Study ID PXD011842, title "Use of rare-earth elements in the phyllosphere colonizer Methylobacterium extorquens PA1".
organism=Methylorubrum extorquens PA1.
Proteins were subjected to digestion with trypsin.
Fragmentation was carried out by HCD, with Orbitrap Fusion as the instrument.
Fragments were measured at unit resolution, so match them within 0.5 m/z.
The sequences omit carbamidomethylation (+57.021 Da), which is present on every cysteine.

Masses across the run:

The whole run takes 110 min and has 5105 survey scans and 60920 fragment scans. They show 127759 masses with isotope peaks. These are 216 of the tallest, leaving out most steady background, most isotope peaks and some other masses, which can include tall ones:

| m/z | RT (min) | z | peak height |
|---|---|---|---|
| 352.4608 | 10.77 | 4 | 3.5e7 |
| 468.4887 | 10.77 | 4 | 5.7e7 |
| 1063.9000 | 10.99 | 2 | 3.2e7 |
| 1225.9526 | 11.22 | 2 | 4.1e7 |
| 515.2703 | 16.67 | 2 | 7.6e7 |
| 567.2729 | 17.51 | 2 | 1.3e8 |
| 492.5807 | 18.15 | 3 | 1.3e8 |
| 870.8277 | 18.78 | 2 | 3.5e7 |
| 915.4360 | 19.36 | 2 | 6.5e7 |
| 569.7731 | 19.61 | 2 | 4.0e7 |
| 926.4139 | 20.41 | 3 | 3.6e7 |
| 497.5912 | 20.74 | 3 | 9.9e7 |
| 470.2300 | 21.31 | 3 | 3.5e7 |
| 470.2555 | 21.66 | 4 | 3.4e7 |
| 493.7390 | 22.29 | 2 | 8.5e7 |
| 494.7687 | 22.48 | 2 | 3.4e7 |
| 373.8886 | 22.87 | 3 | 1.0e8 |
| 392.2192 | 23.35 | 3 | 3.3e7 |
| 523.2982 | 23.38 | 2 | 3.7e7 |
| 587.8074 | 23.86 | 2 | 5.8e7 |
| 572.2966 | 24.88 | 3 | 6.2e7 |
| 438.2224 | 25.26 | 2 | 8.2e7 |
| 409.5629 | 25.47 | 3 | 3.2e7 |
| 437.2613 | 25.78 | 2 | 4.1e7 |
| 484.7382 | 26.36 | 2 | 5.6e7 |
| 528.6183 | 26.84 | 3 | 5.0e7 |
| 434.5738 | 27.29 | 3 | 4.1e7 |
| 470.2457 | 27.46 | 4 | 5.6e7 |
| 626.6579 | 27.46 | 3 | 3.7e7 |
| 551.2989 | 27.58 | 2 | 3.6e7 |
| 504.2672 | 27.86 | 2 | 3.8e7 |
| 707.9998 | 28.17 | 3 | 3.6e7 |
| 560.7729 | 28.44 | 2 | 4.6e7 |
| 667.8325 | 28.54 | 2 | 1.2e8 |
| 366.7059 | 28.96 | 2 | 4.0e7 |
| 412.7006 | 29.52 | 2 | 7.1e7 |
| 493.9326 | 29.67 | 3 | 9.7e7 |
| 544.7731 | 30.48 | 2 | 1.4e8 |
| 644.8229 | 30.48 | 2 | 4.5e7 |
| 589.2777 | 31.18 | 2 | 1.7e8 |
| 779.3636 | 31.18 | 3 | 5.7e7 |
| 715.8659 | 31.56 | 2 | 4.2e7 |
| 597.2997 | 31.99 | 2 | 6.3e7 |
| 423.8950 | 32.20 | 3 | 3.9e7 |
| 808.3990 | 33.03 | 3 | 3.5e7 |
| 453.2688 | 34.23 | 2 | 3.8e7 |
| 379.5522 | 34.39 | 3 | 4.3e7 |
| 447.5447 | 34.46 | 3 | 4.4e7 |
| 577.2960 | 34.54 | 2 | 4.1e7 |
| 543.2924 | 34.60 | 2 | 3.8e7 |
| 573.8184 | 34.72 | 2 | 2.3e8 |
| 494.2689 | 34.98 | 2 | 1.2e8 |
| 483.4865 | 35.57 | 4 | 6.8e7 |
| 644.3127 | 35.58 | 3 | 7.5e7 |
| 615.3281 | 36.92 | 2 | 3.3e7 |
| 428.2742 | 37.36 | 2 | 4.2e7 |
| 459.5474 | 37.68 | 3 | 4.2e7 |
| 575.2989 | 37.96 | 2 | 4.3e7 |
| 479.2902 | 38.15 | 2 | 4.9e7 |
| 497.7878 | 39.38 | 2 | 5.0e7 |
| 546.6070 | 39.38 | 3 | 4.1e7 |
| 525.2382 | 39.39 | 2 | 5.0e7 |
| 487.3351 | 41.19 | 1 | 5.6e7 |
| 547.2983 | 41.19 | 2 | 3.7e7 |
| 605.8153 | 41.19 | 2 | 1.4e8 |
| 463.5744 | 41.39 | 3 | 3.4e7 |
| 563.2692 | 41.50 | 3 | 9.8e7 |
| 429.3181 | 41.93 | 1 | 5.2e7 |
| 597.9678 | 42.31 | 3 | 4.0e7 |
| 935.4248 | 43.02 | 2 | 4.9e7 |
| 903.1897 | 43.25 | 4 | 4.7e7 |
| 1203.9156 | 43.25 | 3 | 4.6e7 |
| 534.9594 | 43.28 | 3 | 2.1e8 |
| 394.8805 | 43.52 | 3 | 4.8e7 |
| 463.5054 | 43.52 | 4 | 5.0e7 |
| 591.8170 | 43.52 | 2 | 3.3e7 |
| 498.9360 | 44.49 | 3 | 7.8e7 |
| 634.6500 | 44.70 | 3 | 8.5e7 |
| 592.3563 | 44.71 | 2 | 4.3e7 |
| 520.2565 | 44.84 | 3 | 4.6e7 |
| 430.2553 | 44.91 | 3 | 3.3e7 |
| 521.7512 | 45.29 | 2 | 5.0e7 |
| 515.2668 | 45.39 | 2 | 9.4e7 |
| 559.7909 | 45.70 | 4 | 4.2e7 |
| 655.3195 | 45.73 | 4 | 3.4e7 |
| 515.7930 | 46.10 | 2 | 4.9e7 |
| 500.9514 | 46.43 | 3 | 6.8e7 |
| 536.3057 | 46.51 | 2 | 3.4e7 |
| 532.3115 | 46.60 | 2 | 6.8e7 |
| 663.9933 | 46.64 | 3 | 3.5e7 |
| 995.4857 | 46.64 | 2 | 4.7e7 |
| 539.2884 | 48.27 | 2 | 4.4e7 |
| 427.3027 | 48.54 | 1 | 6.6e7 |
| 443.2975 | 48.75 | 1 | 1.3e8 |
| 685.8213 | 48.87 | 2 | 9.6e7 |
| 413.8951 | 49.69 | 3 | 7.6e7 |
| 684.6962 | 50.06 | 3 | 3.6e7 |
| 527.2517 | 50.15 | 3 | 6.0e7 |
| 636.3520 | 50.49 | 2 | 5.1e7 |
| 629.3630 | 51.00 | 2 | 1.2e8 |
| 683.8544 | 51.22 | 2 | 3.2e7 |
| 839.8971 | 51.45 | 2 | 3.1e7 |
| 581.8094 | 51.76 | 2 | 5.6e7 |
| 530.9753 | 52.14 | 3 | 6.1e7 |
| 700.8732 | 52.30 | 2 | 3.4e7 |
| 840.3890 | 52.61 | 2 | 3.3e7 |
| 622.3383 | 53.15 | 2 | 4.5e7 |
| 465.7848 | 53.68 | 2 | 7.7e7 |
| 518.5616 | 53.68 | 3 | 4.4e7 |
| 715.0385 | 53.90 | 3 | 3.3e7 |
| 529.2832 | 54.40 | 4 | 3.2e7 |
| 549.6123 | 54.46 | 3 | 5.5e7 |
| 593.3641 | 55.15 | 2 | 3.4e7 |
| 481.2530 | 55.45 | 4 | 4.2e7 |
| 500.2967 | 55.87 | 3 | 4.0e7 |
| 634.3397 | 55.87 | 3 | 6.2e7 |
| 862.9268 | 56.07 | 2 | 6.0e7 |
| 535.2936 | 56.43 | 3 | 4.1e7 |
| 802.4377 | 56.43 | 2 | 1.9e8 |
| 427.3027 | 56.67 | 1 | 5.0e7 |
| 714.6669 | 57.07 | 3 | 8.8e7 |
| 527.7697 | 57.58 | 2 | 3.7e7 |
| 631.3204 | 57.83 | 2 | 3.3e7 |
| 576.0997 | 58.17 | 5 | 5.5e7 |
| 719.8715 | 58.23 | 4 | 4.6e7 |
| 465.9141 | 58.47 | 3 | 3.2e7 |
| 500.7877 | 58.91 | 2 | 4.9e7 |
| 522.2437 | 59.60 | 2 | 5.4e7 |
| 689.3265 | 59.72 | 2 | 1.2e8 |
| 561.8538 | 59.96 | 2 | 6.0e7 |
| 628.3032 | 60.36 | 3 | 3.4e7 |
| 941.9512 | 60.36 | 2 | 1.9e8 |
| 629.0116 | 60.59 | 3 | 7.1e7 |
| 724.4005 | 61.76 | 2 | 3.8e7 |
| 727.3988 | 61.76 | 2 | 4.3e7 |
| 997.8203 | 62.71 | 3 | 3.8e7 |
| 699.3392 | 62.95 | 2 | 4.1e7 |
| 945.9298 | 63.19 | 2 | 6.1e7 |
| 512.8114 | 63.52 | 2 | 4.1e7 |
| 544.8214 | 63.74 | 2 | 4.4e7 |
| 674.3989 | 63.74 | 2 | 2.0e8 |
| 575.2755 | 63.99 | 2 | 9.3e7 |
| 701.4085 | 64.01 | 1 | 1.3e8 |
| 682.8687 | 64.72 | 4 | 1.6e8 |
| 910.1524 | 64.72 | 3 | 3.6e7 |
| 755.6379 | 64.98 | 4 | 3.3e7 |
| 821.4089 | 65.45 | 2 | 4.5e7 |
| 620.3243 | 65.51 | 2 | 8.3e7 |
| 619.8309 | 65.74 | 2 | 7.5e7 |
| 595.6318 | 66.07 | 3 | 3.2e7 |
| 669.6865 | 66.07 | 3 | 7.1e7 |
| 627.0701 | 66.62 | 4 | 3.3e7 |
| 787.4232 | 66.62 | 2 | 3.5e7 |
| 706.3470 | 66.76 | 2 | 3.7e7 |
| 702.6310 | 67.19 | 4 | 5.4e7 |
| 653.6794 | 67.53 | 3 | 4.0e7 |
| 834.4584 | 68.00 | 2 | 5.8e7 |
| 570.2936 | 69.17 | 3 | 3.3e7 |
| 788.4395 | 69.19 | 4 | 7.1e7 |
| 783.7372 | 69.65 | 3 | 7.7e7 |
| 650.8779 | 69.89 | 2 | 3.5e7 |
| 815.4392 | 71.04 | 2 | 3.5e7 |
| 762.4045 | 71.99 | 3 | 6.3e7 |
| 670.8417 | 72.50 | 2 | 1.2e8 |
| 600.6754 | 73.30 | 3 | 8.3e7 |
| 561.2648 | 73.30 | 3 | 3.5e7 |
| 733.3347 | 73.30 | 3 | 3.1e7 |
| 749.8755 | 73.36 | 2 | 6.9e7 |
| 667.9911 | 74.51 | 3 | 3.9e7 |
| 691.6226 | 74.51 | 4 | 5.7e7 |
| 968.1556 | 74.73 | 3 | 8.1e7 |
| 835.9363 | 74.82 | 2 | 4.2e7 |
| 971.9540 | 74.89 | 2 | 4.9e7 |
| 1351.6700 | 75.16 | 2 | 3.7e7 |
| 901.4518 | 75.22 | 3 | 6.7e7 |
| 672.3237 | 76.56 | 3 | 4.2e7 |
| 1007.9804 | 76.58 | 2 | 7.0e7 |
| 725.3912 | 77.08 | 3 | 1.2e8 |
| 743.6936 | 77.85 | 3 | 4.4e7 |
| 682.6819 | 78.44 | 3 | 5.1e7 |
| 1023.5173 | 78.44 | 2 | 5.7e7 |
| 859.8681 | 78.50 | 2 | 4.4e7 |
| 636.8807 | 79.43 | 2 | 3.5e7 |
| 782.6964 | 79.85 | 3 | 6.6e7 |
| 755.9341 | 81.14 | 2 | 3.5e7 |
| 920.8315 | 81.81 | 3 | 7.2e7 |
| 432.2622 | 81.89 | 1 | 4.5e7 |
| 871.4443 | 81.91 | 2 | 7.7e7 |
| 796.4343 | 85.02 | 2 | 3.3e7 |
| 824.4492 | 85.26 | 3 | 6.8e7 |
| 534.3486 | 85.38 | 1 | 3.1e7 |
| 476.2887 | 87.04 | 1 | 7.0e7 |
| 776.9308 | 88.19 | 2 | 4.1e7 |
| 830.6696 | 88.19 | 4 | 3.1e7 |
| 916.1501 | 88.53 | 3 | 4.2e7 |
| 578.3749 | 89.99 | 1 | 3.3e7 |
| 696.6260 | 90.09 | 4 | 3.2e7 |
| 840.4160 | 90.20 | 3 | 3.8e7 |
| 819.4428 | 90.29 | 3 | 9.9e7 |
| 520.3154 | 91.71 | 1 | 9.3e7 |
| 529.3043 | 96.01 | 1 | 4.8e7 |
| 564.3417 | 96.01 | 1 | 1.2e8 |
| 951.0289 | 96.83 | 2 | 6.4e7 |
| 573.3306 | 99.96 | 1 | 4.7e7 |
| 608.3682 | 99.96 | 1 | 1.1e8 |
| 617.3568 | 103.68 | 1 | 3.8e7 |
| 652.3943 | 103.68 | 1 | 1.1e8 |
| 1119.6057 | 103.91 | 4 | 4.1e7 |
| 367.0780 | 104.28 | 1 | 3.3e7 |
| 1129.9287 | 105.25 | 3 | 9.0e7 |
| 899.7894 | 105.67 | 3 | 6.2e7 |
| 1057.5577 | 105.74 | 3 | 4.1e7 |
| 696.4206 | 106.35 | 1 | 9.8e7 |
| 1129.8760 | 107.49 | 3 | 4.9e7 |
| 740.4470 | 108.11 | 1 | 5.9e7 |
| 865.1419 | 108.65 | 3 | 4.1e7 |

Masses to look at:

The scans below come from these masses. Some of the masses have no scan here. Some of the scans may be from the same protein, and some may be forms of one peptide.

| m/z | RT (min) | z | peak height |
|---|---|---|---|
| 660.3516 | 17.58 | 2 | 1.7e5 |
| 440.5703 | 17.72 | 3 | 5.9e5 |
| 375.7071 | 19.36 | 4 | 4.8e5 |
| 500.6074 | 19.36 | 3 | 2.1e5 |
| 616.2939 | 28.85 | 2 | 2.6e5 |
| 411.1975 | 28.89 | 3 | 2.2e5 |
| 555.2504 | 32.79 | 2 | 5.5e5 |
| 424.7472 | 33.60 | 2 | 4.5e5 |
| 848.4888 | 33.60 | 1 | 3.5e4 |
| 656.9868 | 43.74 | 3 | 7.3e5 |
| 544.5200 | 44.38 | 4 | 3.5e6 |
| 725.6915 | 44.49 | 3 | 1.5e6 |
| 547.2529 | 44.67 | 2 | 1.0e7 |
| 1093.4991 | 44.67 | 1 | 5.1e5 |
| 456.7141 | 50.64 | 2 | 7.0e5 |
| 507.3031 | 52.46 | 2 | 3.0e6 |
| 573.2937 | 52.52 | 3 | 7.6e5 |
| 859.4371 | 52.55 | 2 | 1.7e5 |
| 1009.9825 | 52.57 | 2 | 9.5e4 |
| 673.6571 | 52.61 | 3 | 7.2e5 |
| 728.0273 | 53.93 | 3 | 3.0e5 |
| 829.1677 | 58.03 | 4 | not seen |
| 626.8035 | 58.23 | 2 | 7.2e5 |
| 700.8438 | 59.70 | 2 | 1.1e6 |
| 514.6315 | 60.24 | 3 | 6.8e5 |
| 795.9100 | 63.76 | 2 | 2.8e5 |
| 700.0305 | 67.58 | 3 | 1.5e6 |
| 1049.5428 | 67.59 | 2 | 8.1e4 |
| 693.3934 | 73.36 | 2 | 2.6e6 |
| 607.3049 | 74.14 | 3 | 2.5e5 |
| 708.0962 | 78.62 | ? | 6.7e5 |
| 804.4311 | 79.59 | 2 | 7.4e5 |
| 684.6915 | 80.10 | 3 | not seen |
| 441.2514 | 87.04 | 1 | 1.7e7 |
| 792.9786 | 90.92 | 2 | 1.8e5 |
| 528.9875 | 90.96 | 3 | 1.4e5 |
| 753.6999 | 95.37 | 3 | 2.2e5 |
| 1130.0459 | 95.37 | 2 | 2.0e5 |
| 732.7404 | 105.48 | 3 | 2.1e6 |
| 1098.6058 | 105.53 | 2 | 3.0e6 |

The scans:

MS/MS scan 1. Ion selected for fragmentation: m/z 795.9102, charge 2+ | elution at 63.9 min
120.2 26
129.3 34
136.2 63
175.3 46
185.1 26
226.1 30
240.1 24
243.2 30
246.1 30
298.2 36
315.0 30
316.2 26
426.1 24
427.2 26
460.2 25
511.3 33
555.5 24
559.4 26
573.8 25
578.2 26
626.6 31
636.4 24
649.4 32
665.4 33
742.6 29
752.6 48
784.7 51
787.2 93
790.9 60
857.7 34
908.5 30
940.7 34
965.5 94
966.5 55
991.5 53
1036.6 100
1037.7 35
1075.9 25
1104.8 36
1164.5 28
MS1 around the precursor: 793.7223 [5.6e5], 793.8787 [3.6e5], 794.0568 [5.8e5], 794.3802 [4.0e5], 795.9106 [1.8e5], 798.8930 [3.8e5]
Fragment assignments: y1+ +R = 175.3, y2+ +A = 246.1, y4+ +DV = 460.2, y5+ +V = 559.4, y8+ +ADY = 908.5, y9+ +G = 965.5, y10+ +A = 1036.6, y11+ +Q = 1164.5, b2+ +LA = 185.1, b3+ +L = 298.2, b4+ +E = 427.2, b5+ +Q = 555.5, b6+ +A = 626.6, y11-H2O++ = 573.8, b7-H2O+ = 665.4, precursor-H2O++ = 787.2, immonium Y = 136.2, y9+ isotope = 966.5, y10+ isotope = 1037.7
Call: LALEQAGADYVDVAR
Estimated confidence: 99%
Lower-ranked matches: none

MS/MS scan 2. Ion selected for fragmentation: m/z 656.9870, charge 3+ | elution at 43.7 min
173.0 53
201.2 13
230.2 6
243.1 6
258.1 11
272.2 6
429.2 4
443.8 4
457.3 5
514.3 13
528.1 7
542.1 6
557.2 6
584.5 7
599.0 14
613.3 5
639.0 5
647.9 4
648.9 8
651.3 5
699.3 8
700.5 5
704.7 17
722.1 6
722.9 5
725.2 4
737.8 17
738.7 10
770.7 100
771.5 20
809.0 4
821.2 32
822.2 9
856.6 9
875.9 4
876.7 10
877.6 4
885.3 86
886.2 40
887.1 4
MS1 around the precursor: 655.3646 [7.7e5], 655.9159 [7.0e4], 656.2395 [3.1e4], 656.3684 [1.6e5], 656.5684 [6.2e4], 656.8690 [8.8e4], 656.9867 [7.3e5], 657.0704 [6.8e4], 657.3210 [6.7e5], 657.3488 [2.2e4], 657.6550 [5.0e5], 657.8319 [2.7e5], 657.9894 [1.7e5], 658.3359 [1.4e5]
Fragment assignments: y2+ +PR = 272.2, y4+ +AN = 457.3, y6+ +IE = 699.3, y10++ = 599.0, y12++ +MD = 722.1, y13++ +P = 770.7, y14++ +T = 821.2, y15++ +A = 856.6, y16++ +G = 885.3, b2+ +SL = 201.2, b3+ +G = 258.1, a2+ = 173.0, a3+ = 230.2
Call: SLGATPMDRPEDIEANPR
Estimated confidence: 99%
Lower-ranked matches: none

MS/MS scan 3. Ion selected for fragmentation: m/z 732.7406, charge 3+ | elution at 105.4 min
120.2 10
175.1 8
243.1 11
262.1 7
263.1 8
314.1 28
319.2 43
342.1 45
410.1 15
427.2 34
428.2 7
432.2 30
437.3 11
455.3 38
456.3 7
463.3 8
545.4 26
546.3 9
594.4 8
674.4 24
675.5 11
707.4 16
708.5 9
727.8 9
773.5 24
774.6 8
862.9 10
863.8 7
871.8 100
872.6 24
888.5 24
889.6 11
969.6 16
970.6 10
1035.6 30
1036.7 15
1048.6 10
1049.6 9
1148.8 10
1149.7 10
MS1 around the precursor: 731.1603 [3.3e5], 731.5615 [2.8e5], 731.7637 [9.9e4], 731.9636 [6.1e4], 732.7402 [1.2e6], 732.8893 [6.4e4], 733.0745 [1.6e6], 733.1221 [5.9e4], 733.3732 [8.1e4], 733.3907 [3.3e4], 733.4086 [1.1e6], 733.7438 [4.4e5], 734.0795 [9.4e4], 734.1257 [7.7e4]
Fragment assignments: y1+ +R = 175.1, y2+ +S = 262.1, y3+ +G = 319.2, y4+ +I = 432.2, y5+ +L = 545.4, y6+ +E = 674.4, y7+ +V = 773.5, y8+ +D = 888.5, y9+ +F = 1035.6, y10+ +I = 1148.8, y16++ = 871.8, b4+ = 243.1, b5+ +V = 342.1, b6+ +I = 455.3, b12+ = 1048.6, b6-H2O+ = 437.3, immonium F = 120.2, b6+ isotope = 456.3, y5+ isotope = 546.3, y6+ isotope = 675.5, y8+ isotope = 889.6, y9+ isotope = 1036.7
Call: GAGGVIPPNATLIFDVELIGSR
Estimated confidence: 99%
Lower-ranked matches: none

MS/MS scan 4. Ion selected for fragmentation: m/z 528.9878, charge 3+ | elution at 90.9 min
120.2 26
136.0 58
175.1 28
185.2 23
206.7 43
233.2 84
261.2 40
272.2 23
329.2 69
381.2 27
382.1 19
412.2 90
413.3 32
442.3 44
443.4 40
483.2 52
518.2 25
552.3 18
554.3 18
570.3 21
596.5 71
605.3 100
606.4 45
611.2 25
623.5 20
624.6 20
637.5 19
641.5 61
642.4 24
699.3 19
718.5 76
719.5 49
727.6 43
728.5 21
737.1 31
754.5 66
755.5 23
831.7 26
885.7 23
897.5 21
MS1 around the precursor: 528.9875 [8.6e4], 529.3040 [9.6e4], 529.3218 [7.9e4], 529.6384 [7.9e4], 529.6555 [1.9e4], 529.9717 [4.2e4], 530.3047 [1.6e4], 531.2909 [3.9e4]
Fragment assignments: y1+ +R = 175.1, y2+ +P = 272.2, y3+ +G = 329.2, y4+ +L = 442.3, y5+ +Y = 605.3, y6+ +L = 718.5, y7+ +L = 831.7, b6+ = 570.3, b7+ +A = 641.5, b8+ +I = 754.5, b4-NH3+ = 381.2, b6-H2O+ = 552.3, a2+ = 185.2, immonium Y = 136.0, y5+ isotope = 606.4, b7+ isotope = 642.4, b8+ isotope = 755.5
Call: VIGQTAAILLYLGPR
Estimated confidence: 99%
Lower-ranked matches: none

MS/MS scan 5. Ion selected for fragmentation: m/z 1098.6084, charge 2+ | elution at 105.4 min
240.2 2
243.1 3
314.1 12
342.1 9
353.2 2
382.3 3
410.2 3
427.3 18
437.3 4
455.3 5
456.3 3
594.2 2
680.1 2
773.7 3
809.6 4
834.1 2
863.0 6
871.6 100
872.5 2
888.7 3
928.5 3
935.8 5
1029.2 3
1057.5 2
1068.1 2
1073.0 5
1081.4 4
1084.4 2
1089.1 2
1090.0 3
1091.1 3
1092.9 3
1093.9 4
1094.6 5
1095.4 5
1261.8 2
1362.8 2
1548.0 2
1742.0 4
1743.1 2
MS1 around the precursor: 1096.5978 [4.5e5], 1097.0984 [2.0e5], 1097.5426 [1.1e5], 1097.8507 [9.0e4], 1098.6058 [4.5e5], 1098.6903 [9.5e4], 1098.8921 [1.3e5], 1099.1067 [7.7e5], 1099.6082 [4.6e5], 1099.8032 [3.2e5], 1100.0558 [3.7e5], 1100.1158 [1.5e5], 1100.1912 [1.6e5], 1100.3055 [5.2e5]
Same neutral mass as scan 3, at another charge and at about the same time. Recurring here: that scan's b4+, b5+, b6+, y7+, y8+ and y16++.
Fragment assignments: y7+ = 773.7, y8+ +D = 888.7, y11+ +LIF = 1261.8, y12+ +T = 1362.8, y14+ +NA = 1548.0, y16+ +PP = 1742.0, y16++ = 871.6, b4+ = 243.1, b5+ +V = 342.1, b6+ +I = 455.3, b11+ = 935.8, b6-H2O+ = 437.3, a5+ = 314.1, a6+ = 427.3, y16+ isotope = 1743.1
Call: GAGGVIPPNATLIFDVELIGSR
Estimated confidence: 90%
Lower-ranked matches: none

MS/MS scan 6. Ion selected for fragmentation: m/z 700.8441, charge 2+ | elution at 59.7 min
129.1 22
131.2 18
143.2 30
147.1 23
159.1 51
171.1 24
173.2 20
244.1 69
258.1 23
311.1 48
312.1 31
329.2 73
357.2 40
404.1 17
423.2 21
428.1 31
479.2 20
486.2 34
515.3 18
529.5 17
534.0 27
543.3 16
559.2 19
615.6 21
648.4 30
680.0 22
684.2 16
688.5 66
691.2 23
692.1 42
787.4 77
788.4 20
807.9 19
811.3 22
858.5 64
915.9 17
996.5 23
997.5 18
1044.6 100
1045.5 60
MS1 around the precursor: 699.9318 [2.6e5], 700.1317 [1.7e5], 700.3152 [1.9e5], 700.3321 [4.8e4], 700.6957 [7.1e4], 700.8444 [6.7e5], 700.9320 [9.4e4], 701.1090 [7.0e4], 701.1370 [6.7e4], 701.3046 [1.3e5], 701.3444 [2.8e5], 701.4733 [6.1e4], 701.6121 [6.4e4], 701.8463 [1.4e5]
Fragment assignments: y3+ +GPR = 329.2, y5+ +TE = 559.2, y6+ +E = 688.5, y7+ +V = 787.4, y8+ +A = 858.5, y9+ +W = 1044.6, b3+ +ADG = 244.1, b4+ +I = 357.2, b5+ +W = 543.3, a5+ = 515.3, precursor-H2O++ = 692.1, y7+ isotope = 788.4, y9+ isotope = 1045.5
Call: ADGIWAVETEGPR
Estimated confidence: 99%
Lower-ranked matches: none

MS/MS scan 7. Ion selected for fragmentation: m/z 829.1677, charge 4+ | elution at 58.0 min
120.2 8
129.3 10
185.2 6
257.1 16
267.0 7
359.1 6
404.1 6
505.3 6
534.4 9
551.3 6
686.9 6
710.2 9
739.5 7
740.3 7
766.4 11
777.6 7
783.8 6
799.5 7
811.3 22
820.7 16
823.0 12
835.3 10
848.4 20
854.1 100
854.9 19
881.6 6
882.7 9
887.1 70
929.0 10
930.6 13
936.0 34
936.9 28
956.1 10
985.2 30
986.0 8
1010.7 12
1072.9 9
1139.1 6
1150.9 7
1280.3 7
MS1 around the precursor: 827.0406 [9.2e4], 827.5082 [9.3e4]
Fragment assignments: nothing assigned
Call: unknown

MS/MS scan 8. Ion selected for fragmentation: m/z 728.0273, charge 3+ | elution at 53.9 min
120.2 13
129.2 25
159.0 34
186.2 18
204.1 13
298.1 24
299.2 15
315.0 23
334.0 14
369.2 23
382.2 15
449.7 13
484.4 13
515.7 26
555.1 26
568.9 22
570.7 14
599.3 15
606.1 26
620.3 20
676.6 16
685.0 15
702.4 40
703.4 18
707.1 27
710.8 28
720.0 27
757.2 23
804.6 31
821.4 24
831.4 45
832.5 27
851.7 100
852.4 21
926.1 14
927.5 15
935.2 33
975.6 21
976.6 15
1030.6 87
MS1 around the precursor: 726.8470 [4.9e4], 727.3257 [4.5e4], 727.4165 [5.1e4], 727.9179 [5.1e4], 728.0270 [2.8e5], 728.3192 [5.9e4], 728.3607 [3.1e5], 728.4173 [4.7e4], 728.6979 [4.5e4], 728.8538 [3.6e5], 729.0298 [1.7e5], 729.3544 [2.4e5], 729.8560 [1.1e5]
Fragment assignments: y3+ +GHR = 369.2, y4+ +D = 484.4, y5+ +A = 555.1, y6+ +F = 702.4, y7+ +E = 831.4, y13++ = 757.2, y14++ +K = 821.4, b2+ +WQ = 315.0, b10++ = 620.3, b11++ +I = 676.6, b2-NH3+ = 298.1, immonium F = 120.2, immonium W = 159.0, y6+ isotope = 703.4, y7+ isotope = 832.5
Call: WQNIKPQVDEIEFADGHR
Estimated confidence: 99%
Lower-ranked matches: none

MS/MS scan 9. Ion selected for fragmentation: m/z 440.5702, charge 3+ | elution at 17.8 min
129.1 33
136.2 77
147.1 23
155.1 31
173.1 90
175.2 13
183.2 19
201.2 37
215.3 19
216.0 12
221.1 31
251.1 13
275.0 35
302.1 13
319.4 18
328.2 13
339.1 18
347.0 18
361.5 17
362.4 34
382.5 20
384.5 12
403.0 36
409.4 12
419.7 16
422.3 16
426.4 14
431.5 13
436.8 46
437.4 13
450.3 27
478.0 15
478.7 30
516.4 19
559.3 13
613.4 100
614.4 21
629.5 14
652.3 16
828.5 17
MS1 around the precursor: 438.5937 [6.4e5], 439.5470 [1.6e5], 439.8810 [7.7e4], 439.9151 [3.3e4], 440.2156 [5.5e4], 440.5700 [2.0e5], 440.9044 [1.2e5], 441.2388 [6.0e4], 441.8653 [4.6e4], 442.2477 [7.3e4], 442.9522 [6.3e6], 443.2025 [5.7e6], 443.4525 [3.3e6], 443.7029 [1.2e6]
Fragment assignments: y1+ +K = 147.1, y3+ +GA = 275.0, y5+ +LK = 516.4, y6+ +P = 613.4, y8+ +SQ = 828.5, y10++ +GA = 478.7, b2+ +AE = 201.2, y1-H2O+ = 129.1, a2+ = 173.1, y9++ or b9-H2O++ = 450.3, immonium Y = 136.2, y6+ isotope = 614.4
Call: AEYGASQPLKGAK
Estimated confidence: 99%
Lower-ranked matches: none

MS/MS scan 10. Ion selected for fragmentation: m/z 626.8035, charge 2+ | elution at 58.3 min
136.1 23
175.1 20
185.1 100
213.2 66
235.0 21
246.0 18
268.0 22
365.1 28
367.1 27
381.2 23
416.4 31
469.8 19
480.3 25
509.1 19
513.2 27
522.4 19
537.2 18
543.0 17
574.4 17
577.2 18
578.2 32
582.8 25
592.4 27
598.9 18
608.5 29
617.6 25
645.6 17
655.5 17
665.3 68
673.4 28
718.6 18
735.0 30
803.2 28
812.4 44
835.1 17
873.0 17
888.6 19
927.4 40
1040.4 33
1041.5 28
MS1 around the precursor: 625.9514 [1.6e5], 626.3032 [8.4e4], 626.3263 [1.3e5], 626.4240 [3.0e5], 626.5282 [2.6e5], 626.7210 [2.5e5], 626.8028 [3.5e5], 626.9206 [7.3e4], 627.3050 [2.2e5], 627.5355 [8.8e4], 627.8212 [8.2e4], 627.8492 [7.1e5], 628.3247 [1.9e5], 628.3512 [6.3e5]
Fragment assignments: y1+ +R = 175.1, y5+ = 578.2, y6+ +S = 665.3, y7+ +F = 812.4, y8+ +D = 927.4, y9+ +I = 1040.4, b2+ +IV = 213.2, a2+ = 185.1, y9+ isotope = 1041.5
Call: IVIDFSGDACR
Estimated confidence: 99%
Lower-ranked matches: none

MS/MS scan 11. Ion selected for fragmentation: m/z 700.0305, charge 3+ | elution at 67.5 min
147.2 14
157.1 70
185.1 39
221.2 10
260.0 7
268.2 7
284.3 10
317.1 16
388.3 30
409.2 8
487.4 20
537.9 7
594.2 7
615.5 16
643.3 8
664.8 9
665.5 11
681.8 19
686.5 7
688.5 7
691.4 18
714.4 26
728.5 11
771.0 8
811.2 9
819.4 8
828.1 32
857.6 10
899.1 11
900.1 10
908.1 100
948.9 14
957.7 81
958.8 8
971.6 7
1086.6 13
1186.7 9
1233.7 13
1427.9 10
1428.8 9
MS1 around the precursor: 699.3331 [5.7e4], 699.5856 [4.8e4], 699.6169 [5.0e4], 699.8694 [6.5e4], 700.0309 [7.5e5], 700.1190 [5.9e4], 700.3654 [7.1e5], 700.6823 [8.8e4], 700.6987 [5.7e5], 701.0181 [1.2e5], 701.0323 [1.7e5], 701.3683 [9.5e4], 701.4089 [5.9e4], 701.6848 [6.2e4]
Fragment assignments: y1+ +K = 147.2, y4+ +AGL = 388.3, y5+ +V = 487.4, y6+ +Q = 615.5, y7+ +I = 728.5, y8+ +E = 857.6, y9+ +N = 971.6, y10+ +D = 1086.6, y11+ +F = 1233.7, y13+ +GH = 1427.9, y13++ = 714.4, y14++ +I = 771.0, y15++ +N = 828.1, y16++ +C = 908.1, y17++ +V = 957.7, b2+ +AI = 185.1, b3+ +V = 284.3, y16-H2O++ = 899.1, a2+ = 157.1, a6+ = 643.3, y13+ isotope = 1428.8
Call: AIVCNIGHFDNEIQVAGLK
Estimated confidence: 99%
Lower-ranked matches: none

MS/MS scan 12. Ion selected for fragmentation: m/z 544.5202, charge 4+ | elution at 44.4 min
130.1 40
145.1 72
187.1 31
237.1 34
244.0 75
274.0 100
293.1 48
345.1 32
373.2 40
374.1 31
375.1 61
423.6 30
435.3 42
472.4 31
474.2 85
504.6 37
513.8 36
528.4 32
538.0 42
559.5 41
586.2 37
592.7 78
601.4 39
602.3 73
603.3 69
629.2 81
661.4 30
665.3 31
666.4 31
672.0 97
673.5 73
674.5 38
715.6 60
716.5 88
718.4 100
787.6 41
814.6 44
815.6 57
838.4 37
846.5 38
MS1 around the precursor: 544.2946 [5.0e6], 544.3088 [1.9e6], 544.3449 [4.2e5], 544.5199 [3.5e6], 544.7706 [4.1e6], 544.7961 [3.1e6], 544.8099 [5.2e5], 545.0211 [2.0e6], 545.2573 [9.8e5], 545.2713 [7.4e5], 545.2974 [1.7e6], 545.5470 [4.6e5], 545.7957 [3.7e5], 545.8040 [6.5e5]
Fragment assignments: y5+ = 474.2, y7+ +DE = 718.4, y10++ +GWL = 538.0, y15++ = 838.4, y16+++ +V = 592.7, b2+ +SG = 145.1, b6+ = 601.4
Call: SGQQVTVHYTGWLDEGGGKR
Estimated confidence: 90%
Lower-ranked matches: none

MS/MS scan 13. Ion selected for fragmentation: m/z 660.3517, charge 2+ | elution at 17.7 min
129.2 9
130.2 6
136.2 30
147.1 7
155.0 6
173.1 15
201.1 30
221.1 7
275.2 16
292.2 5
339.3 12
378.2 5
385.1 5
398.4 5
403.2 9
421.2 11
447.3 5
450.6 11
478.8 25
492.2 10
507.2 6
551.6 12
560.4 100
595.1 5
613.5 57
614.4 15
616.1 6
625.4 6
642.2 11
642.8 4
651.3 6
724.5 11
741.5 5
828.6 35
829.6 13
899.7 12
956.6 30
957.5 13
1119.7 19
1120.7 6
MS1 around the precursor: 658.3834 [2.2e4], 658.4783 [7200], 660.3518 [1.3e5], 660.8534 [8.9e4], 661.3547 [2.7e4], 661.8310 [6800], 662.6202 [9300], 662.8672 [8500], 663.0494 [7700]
Same neutral mass as scan 9, at another charge and at about the same time. Recurring here: that scan's b2+, y1+, y3+, y6+, y8+ and y10++.
Fragment assignments: y1+ +K = 147.1, y3+ +GA = 275.2, y6+ +PLK = 613.5, y7+ +Q = 741.5, y8+ +S = 828.6, y9+ +A = 899.7, y9++ = 450.6, y10+ +G = 956.6, y10++ = 478.8, y11+ +Y = 1119.7, y11++ = 560.4, b2+ +AE = 201.1, b4+ +YG = 421.2, b5+ +A = 492.2, y1-H2O+ = 129.2, y7-NH3+ = 724.5, y12-H2O++ = 616.1, a2+ = 173.1, b4-H2O+ or y4+ = 403.2, precursor-H2O++ = 651.3, immonium Y = 136.2, y6+ isotope = 614.4, y8+ isotope = 829.6, y10+ isotope = 957.5, y11+ isotope = 1120.7
Call: AEYGASQPLKGAK
Estimated confidence: 99%
Lower-ranked matches: none

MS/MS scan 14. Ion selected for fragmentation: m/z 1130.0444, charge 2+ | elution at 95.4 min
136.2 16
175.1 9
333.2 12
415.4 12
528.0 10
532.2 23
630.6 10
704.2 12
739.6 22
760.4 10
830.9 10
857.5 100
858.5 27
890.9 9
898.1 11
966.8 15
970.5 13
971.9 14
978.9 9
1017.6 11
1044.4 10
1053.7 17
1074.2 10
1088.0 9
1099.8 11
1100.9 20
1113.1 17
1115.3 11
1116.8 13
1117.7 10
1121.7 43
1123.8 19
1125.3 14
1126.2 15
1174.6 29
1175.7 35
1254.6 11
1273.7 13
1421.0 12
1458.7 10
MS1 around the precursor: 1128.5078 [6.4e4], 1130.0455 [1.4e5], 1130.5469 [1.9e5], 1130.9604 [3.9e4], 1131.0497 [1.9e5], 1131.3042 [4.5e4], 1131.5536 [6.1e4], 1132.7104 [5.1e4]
Fragment assignments: y1+ +R = 175.1, y5+ = 532.2, y7+ +LD = 760.4, y8+ +P = 857.5, y9+ +I = 970.5, y10+ +F = 1117.7, y11+ +G = 1174.6, y12+ +V = 1273.7, b3+ +QFG = 333.2, immonium Y = 136.2, y8+ isotope = 858.5
Call: QFGYNNDFVGFIPLDAASQR
Estimated confidence: 99%
Lower-ranked matches: none

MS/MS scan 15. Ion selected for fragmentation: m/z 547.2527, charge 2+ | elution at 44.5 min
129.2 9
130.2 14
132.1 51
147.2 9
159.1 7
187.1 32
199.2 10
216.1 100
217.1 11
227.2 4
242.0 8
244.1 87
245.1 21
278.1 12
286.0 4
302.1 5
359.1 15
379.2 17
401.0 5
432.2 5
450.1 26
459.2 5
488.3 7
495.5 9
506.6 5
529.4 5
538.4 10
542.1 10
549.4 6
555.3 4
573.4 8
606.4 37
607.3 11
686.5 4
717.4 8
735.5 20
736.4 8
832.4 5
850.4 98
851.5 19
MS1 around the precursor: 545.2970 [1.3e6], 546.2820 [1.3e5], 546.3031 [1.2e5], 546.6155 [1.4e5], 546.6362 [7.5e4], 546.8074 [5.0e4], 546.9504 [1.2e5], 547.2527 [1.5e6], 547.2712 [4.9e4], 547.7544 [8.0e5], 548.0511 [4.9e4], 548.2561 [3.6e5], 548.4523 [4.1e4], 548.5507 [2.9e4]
Fragment assignments: y1+ +K = 147.2, y2+ +M = 278.1, y3+ +T = 379.2, y4+ +A = 450.1, y5+ +V = 549.4, y6+ +G = 606.4, y7+ +E = 735.5, y8+ +D = 850.4, b2+ +GW = 244.1, b3+ +D = 359.1, b4+ +E = 488.3, y1-H2O+ = 129.2, y1-NH3+ = 130.2, y4-H2O+ = 432.2, y7-H2O+ = 717.4, y8-H2O+ = 832.4, a2+ = 216.1, precursor-H2O++ = 538.4, immonium W = 159.1, y6+ isotope = 607.3, y7+ isotope = 736.4, y8+ isotope = 851.5
Call: GWDEGVATMK
Estimated confidence: 99%
Lower-ranked matches: none

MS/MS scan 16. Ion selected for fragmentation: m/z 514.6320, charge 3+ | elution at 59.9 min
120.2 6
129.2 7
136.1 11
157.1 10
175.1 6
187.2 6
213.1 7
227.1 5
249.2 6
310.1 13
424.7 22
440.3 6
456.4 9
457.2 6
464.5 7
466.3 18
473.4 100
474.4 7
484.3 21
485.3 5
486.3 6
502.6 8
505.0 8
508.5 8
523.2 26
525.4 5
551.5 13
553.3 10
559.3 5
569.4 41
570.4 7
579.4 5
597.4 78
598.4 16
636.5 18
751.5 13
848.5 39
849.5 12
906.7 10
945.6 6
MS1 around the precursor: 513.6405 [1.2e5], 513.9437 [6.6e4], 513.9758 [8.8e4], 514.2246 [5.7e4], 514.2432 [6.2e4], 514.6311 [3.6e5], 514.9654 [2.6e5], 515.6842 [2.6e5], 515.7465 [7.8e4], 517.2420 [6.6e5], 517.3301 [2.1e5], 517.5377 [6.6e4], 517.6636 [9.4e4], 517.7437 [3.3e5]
Fragment assignments: y1+ +R = 175.1, y4+ +YGA = 466.3, y5+ +G = 523.2, y6+ +L = 636.5, y7+ +D = 751.5, y8+ +P = 848.5, y8++ = 424.7, y9+ +P = 945.6, y9++ = 473.4, b4+ = 484.3, b5+ +I = 597.4, b8+ +PPD = 906.7, y1-H2O+ = 157.1, y9-H2O++ = 464.5, b5-H2O+ = 579.4, a1+ = 129.2, a4+ = 456.4, a5+ = 569.4, immonium Y = 136.1, b4+ isotope = 485.3, b5+ isotope = 598.4, y8+ isotope = 849.5
Call: RILTIPPDLGYGAR
Estimated confidence: 99%
Lower-ranked matches: none

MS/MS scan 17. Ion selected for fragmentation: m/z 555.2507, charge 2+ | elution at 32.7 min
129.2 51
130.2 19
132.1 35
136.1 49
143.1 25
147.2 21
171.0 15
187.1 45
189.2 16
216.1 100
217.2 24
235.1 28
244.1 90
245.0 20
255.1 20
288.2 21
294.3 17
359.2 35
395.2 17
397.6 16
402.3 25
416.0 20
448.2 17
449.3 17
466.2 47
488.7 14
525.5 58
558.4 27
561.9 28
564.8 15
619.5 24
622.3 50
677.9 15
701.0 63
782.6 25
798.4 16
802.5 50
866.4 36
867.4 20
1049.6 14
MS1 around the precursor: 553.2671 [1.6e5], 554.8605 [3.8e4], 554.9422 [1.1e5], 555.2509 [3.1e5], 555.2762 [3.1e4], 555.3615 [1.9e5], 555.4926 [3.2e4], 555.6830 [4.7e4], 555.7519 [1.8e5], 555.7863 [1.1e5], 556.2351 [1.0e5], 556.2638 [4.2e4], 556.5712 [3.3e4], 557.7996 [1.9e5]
Against scan 15, this peptide measures about 16.00 Da heavier. The peaks in common include scan 15's b2+, b3+ and y1+. Shifted by that mass: scan 15's y2+ to 294.3, y3+ to 395.2, y4+ to 466.2, y6+ to 622.3, y8+ to 866.4.
Fragment assignments: y1+ +K = 147.2, y2+ +M[Oxidation] = 294.3, y3+ +T = 395.2, y4+ +A = 466.2, y6+ +GV = 622.3, y8+ +DE = 866.4, b2+ +GW = 244.1, b3+ +D = 359.2, y1-H2O+ = 129.2, y4-H2O+ = 448.2, b8-H2O+ = 798.4, a2+ = 216.1, y8+ isotope = 867.4
Call: GWDEGVATM[Oxidation]K
Estimated confidence: 99%
Lower-ranked matches: none

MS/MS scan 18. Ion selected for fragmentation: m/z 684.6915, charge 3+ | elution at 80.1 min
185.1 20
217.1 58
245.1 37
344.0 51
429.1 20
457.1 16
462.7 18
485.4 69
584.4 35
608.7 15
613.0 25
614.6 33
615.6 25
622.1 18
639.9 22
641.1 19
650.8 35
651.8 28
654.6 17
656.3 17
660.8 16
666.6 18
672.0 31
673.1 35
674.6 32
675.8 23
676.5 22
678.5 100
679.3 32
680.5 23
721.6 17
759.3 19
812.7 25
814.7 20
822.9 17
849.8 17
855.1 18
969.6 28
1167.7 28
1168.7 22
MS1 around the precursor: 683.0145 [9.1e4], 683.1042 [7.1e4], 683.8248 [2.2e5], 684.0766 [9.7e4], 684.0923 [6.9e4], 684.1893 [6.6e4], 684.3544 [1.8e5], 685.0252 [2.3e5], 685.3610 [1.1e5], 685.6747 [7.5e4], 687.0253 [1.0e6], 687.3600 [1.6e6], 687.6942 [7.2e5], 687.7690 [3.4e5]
Fragment assignments: y7+ = 759.3, y9+ +PL = 969.6, y9++ = 485.4, y11+ +PT = 1167.7, y11++ = 584.4, y16++ = 855.1, b2+ +MI = 245.1, b3+ +V = 344.0, b4+ +I = 457.1, a2+ = 217.1, y11+ isotope = 1168.7
Call: MIVIEEGLPTPLGAHFDGR
Estimated confidence: 90%
Lower-ranked matches: none

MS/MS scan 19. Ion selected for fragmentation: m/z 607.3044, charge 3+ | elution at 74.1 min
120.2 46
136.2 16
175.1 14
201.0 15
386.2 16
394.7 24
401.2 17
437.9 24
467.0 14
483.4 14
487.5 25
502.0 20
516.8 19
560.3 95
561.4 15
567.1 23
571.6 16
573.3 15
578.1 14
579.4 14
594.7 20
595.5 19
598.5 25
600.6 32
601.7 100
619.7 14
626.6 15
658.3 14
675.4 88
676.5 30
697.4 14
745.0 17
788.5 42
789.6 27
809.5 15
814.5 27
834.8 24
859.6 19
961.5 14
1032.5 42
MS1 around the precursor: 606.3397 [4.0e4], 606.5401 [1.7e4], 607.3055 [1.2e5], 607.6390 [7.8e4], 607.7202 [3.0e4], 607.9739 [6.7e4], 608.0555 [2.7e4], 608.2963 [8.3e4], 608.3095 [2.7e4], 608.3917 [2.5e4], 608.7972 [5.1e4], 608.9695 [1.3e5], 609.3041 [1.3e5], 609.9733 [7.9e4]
Fragment assignments: y1+ +R = 175.1, y5+ = 560.3, y6+ +D = 675.4, y7+ +I = 788.5, y7++ = 394.7, y8+ +A = 859.6, b8+ = 961.5, b9+ +A = 1032.5, b9++ = 516.8, b10++ +I = 573.3, y6-NH3+ = 658.3, b7+ or b15-H2O++ = 814.5, precursor-H2O+++ = 601.7, immonium F = 120.2, immonium Y = 136.2, y6+ isotope = 676.5, y7+ isotope = 789.6
Call: LHLDYGDFAIDGNLTR
Estimated confidence: 90%
Lower-ranked matches: none

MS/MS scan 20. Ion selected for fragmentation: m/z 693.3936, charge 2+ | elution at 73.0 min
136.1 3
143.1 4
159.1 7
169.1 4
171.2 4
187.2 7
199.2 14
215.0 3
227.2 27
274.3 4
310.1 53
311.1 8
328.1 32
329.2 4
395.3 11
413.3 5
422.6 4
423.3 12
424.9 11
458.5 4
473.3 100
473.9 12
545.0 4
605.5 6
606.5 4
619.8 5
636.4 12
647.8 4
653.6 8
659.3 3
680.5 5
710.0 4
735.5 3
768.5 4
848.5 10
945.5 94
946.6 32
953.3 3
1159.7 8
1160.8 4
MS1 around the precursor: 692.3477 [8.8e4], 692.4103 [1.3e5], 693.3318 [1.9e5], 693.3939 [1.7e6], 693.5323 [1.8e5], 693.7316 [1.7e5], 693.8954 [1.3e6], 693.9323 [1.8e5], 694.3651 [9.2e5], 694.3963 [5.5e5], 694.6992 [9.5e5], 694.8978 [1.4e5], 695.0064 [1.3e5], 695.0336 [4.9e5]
Compared with scan 16, this peptide measures about 156.10 Da lighter. Shared peaks include that scan's y6+, y8+, y8++, y9+ and y9++. Moved by the same mass: that scan's b4+ to 328.1 (b3+ here).
Fragment assignments: y6+ = 636.4, y8+ +PD = 848.5, y8++ = 424.9, y9+ +P = 945.5, y9++ = 473.3, y11+ +TI = 1159.7, b2+ +IL = 227.2, b3+ +T = 328.1, b3-H2O+ = 310.1, b4-H2O+ = 423.3, a2+ = 199.2, a4+ = 413.3, immonium Y = 136.1, y9+ isotope = 946.6, y11+ isotope = 1160.8
Call: ILTIPPDLGYGAR
Estimated confidence: 90%
Lower-ranked matches: none

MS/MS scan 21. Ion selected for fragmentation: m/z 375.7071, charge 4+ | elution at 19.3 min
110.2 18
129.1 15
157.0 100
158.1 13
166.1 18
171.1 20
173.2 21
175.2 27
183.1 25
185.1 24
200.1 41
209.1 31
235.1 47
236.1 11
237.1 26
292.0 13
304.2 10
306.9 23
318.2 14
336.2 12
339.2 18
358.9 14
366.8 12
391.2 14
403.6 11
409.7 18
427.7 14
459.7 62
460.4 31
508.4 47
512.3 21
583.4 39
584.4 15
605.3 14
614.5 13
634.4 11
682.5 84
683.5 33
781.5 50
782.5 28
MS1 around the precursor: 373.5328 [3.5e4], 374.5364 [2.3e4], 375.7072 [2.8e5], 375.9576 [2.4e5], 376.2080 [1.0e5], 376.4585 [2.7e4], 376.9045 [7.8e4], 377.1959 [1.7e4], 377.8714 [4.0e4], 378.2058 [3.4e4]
Fragment assignments: y1+ +R = 175.2, y2+ +E = 304.2, y4+ +HA = 512.3, y5+ +A = 583.4, y6+ +V = 682.5, y7+ +V = 781.5, y7++ = 391.2, y9++ +PH = 508.4, y9+++ = 339.2, b2+ +AL = 185.1, a2+ or y1-H2O+ = 157.0, y8++ or b9++ = 459.7, immonium H = 110.2, y5+ isotope = 584.4, y6+ isotope = 683.5, y7+ isotope = 782.5
Call: ALAQTPHVVAHAER
Estimated confidence: 99%
Lower-ranked matches: none

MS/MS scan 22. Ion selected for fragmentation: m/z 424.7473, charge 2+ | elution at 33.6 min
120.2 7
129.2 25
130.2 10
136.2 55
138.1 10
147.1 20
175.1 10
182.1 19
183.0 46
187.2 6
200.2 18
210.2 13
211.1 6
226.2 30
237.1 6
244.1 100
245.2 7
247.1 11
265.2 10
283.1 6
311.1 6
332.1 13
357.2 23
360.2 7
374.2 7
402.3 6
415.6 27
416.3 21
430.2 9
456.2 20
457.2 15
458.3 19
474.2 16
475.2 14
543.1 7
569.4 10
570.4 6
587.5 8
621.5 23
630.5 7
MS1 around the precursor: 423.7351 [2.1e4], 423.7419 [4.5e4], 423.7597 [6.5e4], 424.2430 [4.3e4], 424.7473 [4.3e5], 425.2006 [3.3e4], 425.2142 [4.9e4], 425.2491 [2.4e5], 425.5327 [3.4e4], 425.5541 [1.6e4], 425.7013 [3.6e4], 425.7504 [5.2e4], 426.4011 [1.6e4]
Fragment assignments: y1+ +K = 147.1, y2+ +P = 244.1, y3+ +L = 357.2, y4+ +T = 458.3, y5+ +Y = 621.5, y5++ = 311.1, y2-H2O+ = 226.2, b2-H2O+ = 210.2, b3-NH3+ = 374.2, b4-H2O+ = 474.2, a2+ = 200.2, immonium Y = 136.2
Call: QVYTLPK
Estimated confidence: 99%
Lower-ranked matches: none

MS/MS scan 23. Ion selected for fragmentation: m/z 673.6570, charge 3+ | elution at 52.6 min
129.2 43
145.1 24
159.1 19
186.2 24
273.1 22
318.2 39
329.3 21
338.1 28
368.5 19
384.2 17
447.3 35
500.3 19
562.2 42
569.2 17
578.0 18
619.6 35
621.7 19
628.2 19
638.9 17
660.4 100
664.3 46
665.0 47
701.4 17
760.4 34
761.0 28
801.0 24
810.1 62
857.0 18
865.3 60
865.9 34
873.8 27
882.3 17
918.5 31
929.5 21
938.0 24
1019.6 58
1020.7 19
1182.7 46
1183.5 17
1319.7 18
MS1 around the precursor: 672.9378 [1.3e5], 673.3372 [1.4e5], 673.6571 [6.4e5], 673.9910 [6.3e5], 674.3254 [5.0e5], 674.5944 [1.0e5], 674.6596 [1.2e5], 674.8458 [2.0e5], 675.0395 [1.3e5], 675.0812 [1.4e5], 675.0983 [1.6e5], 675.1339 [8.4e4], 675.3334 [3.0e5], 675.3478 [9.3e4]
Against scan 12, the neutral mass is about 156.10 Da lighter. Shared peaks include that scan's b2+. Shifted by that mass, divided by the ion's charge: that scan's y5+ to 318.2 (y4+ here), y7+ to 562.2 (y6+ here), y15++ to 760.4 (y14++ here).
Fragment assignments: y4+ = 318.2, y5+ +E = 447.3, y6+ +D = 562.2, y9+ +GWL = 918.5, y10+ +T = 1019.6, y11+ +Y = 1182.7, y12+ +H = 1319.7, y12++ = 660.4, y14++ +TV = 760.4, y15++ +V = 810.1, y16++ +Q = 873.8, y17++ +Q = 938.0, b2+ +SG = 145.1, b3+ +Q = 273.1, b5+ +QV = 500.3, y1-H2O+ = 129.2, y2-H2O+ = 186.2, y15-H2O++ = 801.0, b4-NH3+ = 384.2, immonium W = 159.1, y10+ isotope = 1020.7, y11+ isotope = 1183.5
Call: SGQQVTVHYTGWLDEGGGK
Estimated confidence: 99%
Lower-ranked matches: none

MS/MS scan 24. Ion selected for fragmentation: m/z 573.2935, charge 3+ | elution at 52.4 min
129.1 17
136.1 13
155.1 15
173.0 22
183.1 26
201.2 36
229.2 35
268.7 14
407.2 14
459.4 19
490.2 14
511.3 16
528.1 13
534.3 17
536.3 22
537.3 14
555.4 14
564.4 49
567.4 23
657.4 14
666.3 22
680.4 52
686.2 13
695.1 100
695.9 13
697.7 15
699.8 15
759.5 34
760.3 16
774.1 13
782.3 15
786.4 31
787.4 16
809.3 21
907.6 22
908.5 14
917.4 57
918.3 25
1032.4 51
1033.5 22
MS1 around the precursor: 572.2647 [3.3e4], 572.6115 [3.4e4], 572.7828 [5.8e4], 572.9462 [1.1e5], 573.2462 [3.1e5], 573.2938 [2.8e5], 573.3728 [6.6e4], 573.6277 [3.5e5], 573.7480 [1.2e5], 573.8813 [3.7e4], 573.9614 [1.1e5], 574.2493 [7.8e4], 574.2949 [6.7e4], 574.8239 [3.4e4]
Fragment assignments: y4+ = 536.3, y4++ = 268.7, y6+ +GS = 680.4, y11++ = 666.3, y12++ +G = 695.1, y13++ +E = 759.5, b2+ +EA = 201.2, y10-H2O++ = 564.4, y11-H2O++ = 657.4, b2-H2O+ = 183.1, b5-H2O+ = 555.4, b8-H2O+ = 907.6, a2+ = 173.0, precursor-H2O+++ = 567.4, immonium Y = 136.1, b8-H2O+ isotope = 908.5
Call: EAEGWRPVIGSPYTR
Estimated confidence: 90%
Lower-ranked matches: none

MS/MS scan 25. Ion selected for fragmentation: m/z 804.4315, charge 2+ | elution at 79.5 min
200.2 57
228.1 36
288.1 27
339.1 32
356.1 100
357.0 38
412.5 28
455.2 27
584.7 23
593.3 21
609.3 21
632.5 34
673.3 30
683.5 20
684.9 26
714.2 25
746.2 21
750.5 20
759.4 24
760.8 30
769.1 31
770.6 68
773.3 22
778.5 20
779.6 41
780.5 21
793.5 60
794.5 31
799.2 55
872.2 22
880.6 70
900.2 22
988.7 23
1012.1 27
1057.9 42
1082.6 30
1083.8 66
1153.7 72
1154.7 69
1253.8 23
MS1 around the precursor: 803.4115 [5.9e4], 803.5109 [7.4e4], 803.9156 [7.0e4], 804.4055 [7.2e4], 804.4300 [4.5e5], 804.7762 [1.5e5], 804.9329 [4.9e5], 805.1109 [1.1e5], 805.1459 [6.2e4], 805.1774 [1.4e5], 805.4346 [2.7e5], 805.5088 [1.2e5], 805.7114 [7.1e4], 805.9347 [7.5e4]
Fragment assignments: nothing assigned
Call: unassigned

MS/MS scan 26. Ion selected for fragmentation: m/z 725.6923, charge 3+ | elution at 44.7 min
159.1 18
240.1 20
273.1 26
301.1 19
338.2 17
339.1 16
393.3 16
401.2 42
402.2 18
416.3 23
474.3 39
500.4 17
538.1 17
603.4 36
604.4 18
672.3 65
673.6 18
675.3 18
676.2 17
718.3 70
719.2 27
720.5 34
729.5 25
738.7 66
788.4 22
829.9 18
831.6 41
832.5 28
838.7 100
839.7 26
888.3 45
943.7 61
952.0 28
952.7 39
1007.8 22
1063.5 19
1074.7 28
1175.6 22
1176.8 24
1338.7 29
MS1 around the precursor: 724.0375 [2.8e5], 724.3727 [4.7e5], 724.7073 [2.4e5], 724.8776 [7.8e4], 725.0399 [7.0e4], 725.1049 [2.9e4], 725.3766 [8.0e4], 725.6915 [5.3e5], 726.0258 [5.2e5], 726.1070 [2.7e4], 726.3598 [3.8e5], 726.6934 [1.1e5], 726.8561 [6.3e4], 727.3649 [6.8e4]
The same neutral mass as scan 12, in a different charge state and at about the same time. Shared peaks include that scan's y5+, y7+, y10++ and y15++.
Fragment assignments: y5+ = 474.3, y6+ +E = 603.4, y7+ +D = 718.3, y8+ +L = 831.6, y8++ = 416.3, y10+ +GW = 1074.7, y10++ = 538.1, y11+ +T = 1175.6, y12+ +Y = 1338.7, y13++ +H = 738.7, y14++ +V = 788.4, y15++ +T = 838.7, y16++ +V = 888.3, y17++ +Q = 952.0, b3+ +SGQ = 273.1, b4+ +Q = 401.2, b5+ +V = 500.4, b13++ or y13-H2O++ = 729.5, immonium W = 159.1, y6+ isotope = 604.4, y7+ isotope = 719.2
Call: SGQQVTVHYTGWLDEGGGKR
Estimated confidence: 99%
Lower-ranked matches: none

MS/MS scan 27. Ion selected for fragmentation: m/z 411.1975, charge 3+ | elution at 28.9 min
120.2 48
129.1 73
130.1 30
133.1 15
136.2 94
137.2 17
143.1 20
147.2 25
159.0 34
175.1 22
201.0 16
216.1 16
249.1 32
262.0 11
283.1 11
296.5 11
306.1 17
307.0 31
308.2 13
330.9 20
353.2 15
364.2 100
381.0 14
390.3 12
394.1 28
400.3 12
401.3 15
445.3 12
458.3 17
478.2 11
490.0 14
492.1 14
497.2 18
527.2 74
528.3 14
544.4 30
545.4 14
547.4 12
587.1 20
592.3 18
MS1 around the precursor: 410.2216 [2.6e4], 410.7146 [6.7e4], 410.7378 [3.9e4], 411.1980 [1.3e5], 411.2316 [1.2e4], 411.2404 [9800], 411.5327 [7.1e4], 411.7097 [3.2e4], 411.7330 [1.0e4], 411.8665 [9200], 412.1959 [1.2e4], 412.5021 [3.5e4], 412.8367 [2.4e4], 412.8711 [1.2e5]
Fragment assignments: y1+ +K = 147.2, y2+ +C = 307.0, y3+ +G = 364.2, y4+ +Y = 527.2, b2+ +SK = 216.1, b4+ +FD = 478.2, b5+ +N = 592.3, b6++ +L = 353.2, y1-H2O+ = 129.1, immonium F = 120.2, immonium Y = 136.2, y4+ isotope = 528.3
Call: SKFDNLYGCK
Estimated confidence: 99%
Lower-ranked matches: none

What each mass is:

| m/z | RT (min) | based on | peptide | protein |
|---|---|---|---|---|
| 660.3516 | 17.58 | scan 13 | AEYGASQPLKGAK | ahcY |
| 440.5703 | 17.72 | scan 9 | AEYGASQPLKGAK | ahcY |
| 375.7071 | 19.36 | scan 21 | ALAQTPHVVAHAER | Glutathione S-transferase (A0AAX3WCN3) |
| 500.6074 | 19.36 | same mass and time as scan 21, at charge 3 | ALAQTPHVVAHAER | Glutathione S-transferase (A0AAX3WCN3) |
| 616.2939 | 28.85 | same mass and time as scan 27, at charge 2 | SKFDNLYGCK | ahcY |
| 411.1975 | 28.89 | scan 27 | SKFDNLYGCK | ahcY |
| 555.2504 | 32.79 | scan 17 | GWDEGVATM[Oxidation]K | Peptidyl-prolyl cis-trans isomerase (B7KU82) |
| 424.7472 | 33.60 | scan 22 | QVYTLPK | ahcY |
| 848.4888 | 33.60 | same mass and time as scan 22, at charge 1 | QVYTLPK | ahcY |
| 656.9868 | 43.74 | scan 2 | SLGATPMDRPEDIEANPR | PhoX family phosphatase (A0AAX3W9Q7) |
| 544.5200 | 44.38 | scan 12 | SGQQVTVHYTGWLDEGGGKR | Peptidyl-prolyl cis-trans isomerase (B7KU82) |
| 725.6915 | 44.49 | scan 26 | SGQQVTVHYTGWLDEGGGKR | Peptidyl-prolyl cis-trans isomerase (B7KU82) |
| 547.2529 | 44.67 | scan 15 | GWDEGVATMK | Peptidyl-prolyl cis-trans isomerase (B7KU82) |
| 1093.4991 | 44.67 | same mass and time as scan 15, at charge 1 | GWDEGVATMK | Peptidyl-prolyl cis-trans isomerase (B7KU82) |
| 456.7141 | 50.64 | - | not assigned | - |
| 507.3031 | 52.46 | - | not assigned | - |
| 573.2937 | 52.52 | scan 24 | EAEGWRPVIGSPYTR | PhoX family phosphatase (A0AAX3W9Q7) |
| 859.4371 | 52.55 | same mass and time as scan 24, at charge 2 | EAEGWRPVIGSPYTR | PhoX family phosphatase (A0AAX3W9Q7) |
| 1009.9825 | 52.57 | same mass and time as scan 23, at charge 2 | SGQQVTVHYTGWLDEGGGK | Peptidyl-prolyl cis-trans isomerase (B7KU82) |
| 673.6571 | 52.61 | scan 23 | SGQQVTVHYTGWLDEGGGK | Peptidyl-prolyl cis-trans isomerase (B7KU82) |
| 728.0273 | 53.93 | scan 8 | WQNIKPQVDEIEFADGHR | ahcY |
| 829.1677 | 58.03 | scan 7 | not assigned | - |
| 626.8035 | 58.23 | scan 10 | IVIDFSGDACR | Cell envelope integrity EipB family protein (A0AAX3WHH1) |
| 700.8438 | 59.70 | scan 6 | ADGIWAVETEGPR | PhoX family phosphatase (A0AAX3W9Q7) |
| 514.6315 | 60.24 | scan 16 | RILTIPPDLGYGAR | Peptidyl-prolyl cis-trans isomerase (B7KU82) |
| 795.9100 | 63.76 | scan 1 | LALEQAGADYVDVAR | Glutathione S-transferase (A0AAX3WCN3) |
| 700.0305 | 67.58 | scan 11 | AIVCNIGHFDNEIQVAGLK | ahcY |
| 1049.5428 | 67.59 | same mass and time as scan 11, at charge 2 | AIVCNIGHFDNEIQVAGLK | ahcY |
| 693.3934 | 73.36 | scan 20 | ILTIPPDLGYGAR | Peptidyl-prolyl cis-trans isomerase (B7KU82) |
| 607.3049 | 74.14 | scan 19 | LHLDYGDFAIDGNLTR | Cell envelope integrity EipB family protein (A0AAX3WHH1) |
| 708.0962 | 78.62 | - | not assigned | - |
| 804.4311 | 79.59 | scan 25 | not assigned | - |
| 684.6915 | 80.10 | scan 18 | MIVIEEGLPTPLGAHFDGR | Glycogen debranching enzyme GlgX (A0A1S1P6W5) |
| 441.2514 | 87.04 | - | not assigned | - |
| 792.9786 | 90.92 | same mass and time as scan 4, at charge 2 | VIGQTAAILLYLGPR | Glutathione S-transferase (A0AAX3WCN3) |
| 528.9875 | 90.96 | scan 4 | VIGQTAAILLYLGPR | Glutathione S-transferase (A0AAX3WCN3) |
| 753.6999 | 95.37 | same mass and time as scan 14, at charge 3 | QFGYNNDFVGFIPLDAASQR | PhoX family phosphatase (A0AAX3W9Q7) |
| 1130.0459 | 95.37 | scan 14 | QFGYNNDFVGFIPLDAASQR | PhoX family phosphatase (A0AAX3W9Q7) |
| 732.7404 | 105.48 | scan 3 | GAGGVIPPNATLIFDVELIGSR | Peptidyl-prolyl cis-trans isomerase (B7KU82) |
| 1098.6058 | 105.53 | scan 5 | GAGGVIPPNATLIFDVELIGSR | Peptidyl-prolyl cis-trans isomerase (B7KU82) |

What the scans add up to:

- Scans 1, 4 and 21: 3 peptides of Glutathione S-transferase (KEC54_22775, A0AAX3WCN3, Methylorubrum extorquens). These scans cover residues 20-34, 70-84 and 195-208 of its 242 residues.
- Scans 2, 6, 14 and 24: 4 peptides of PhoX family phosphatase (KEC54_17180, A0AAX3W9Q7, Methylorubrum extorquens). These scans cover residues 101-120, 173-187, 413-430 and 537-549 of its 628 residues.
- Scans 3, 5, 12, 15, 16, 17, 20, 23 and 26: 6 peptides of Peptidyl-prolyl cis-trans isomerase (Mchl_5109, B7KU82, Methylorubrum extorquens). These scans cover residues 46-65, 91-100 and 105-140 of its 140 residues.
- Scans 8, 9, 11, 13, 22 and 27: 5 peptides of Adenosylhomocysteinase (ahcY, A9VYP7, Methylorubrum extorquens). These scans cover residues 37-49, 225-234, 332-350, 354-371 and 418-424 of its 468 residues.
- Scans 10 and 19: 2 peptides of Cell envelope integrity EipB family protein (KEC54_26970, A0AAX3WHH1, Methylorubrum extorquens). These scans cover residues 63-73 and 257-272 of its 288 residues.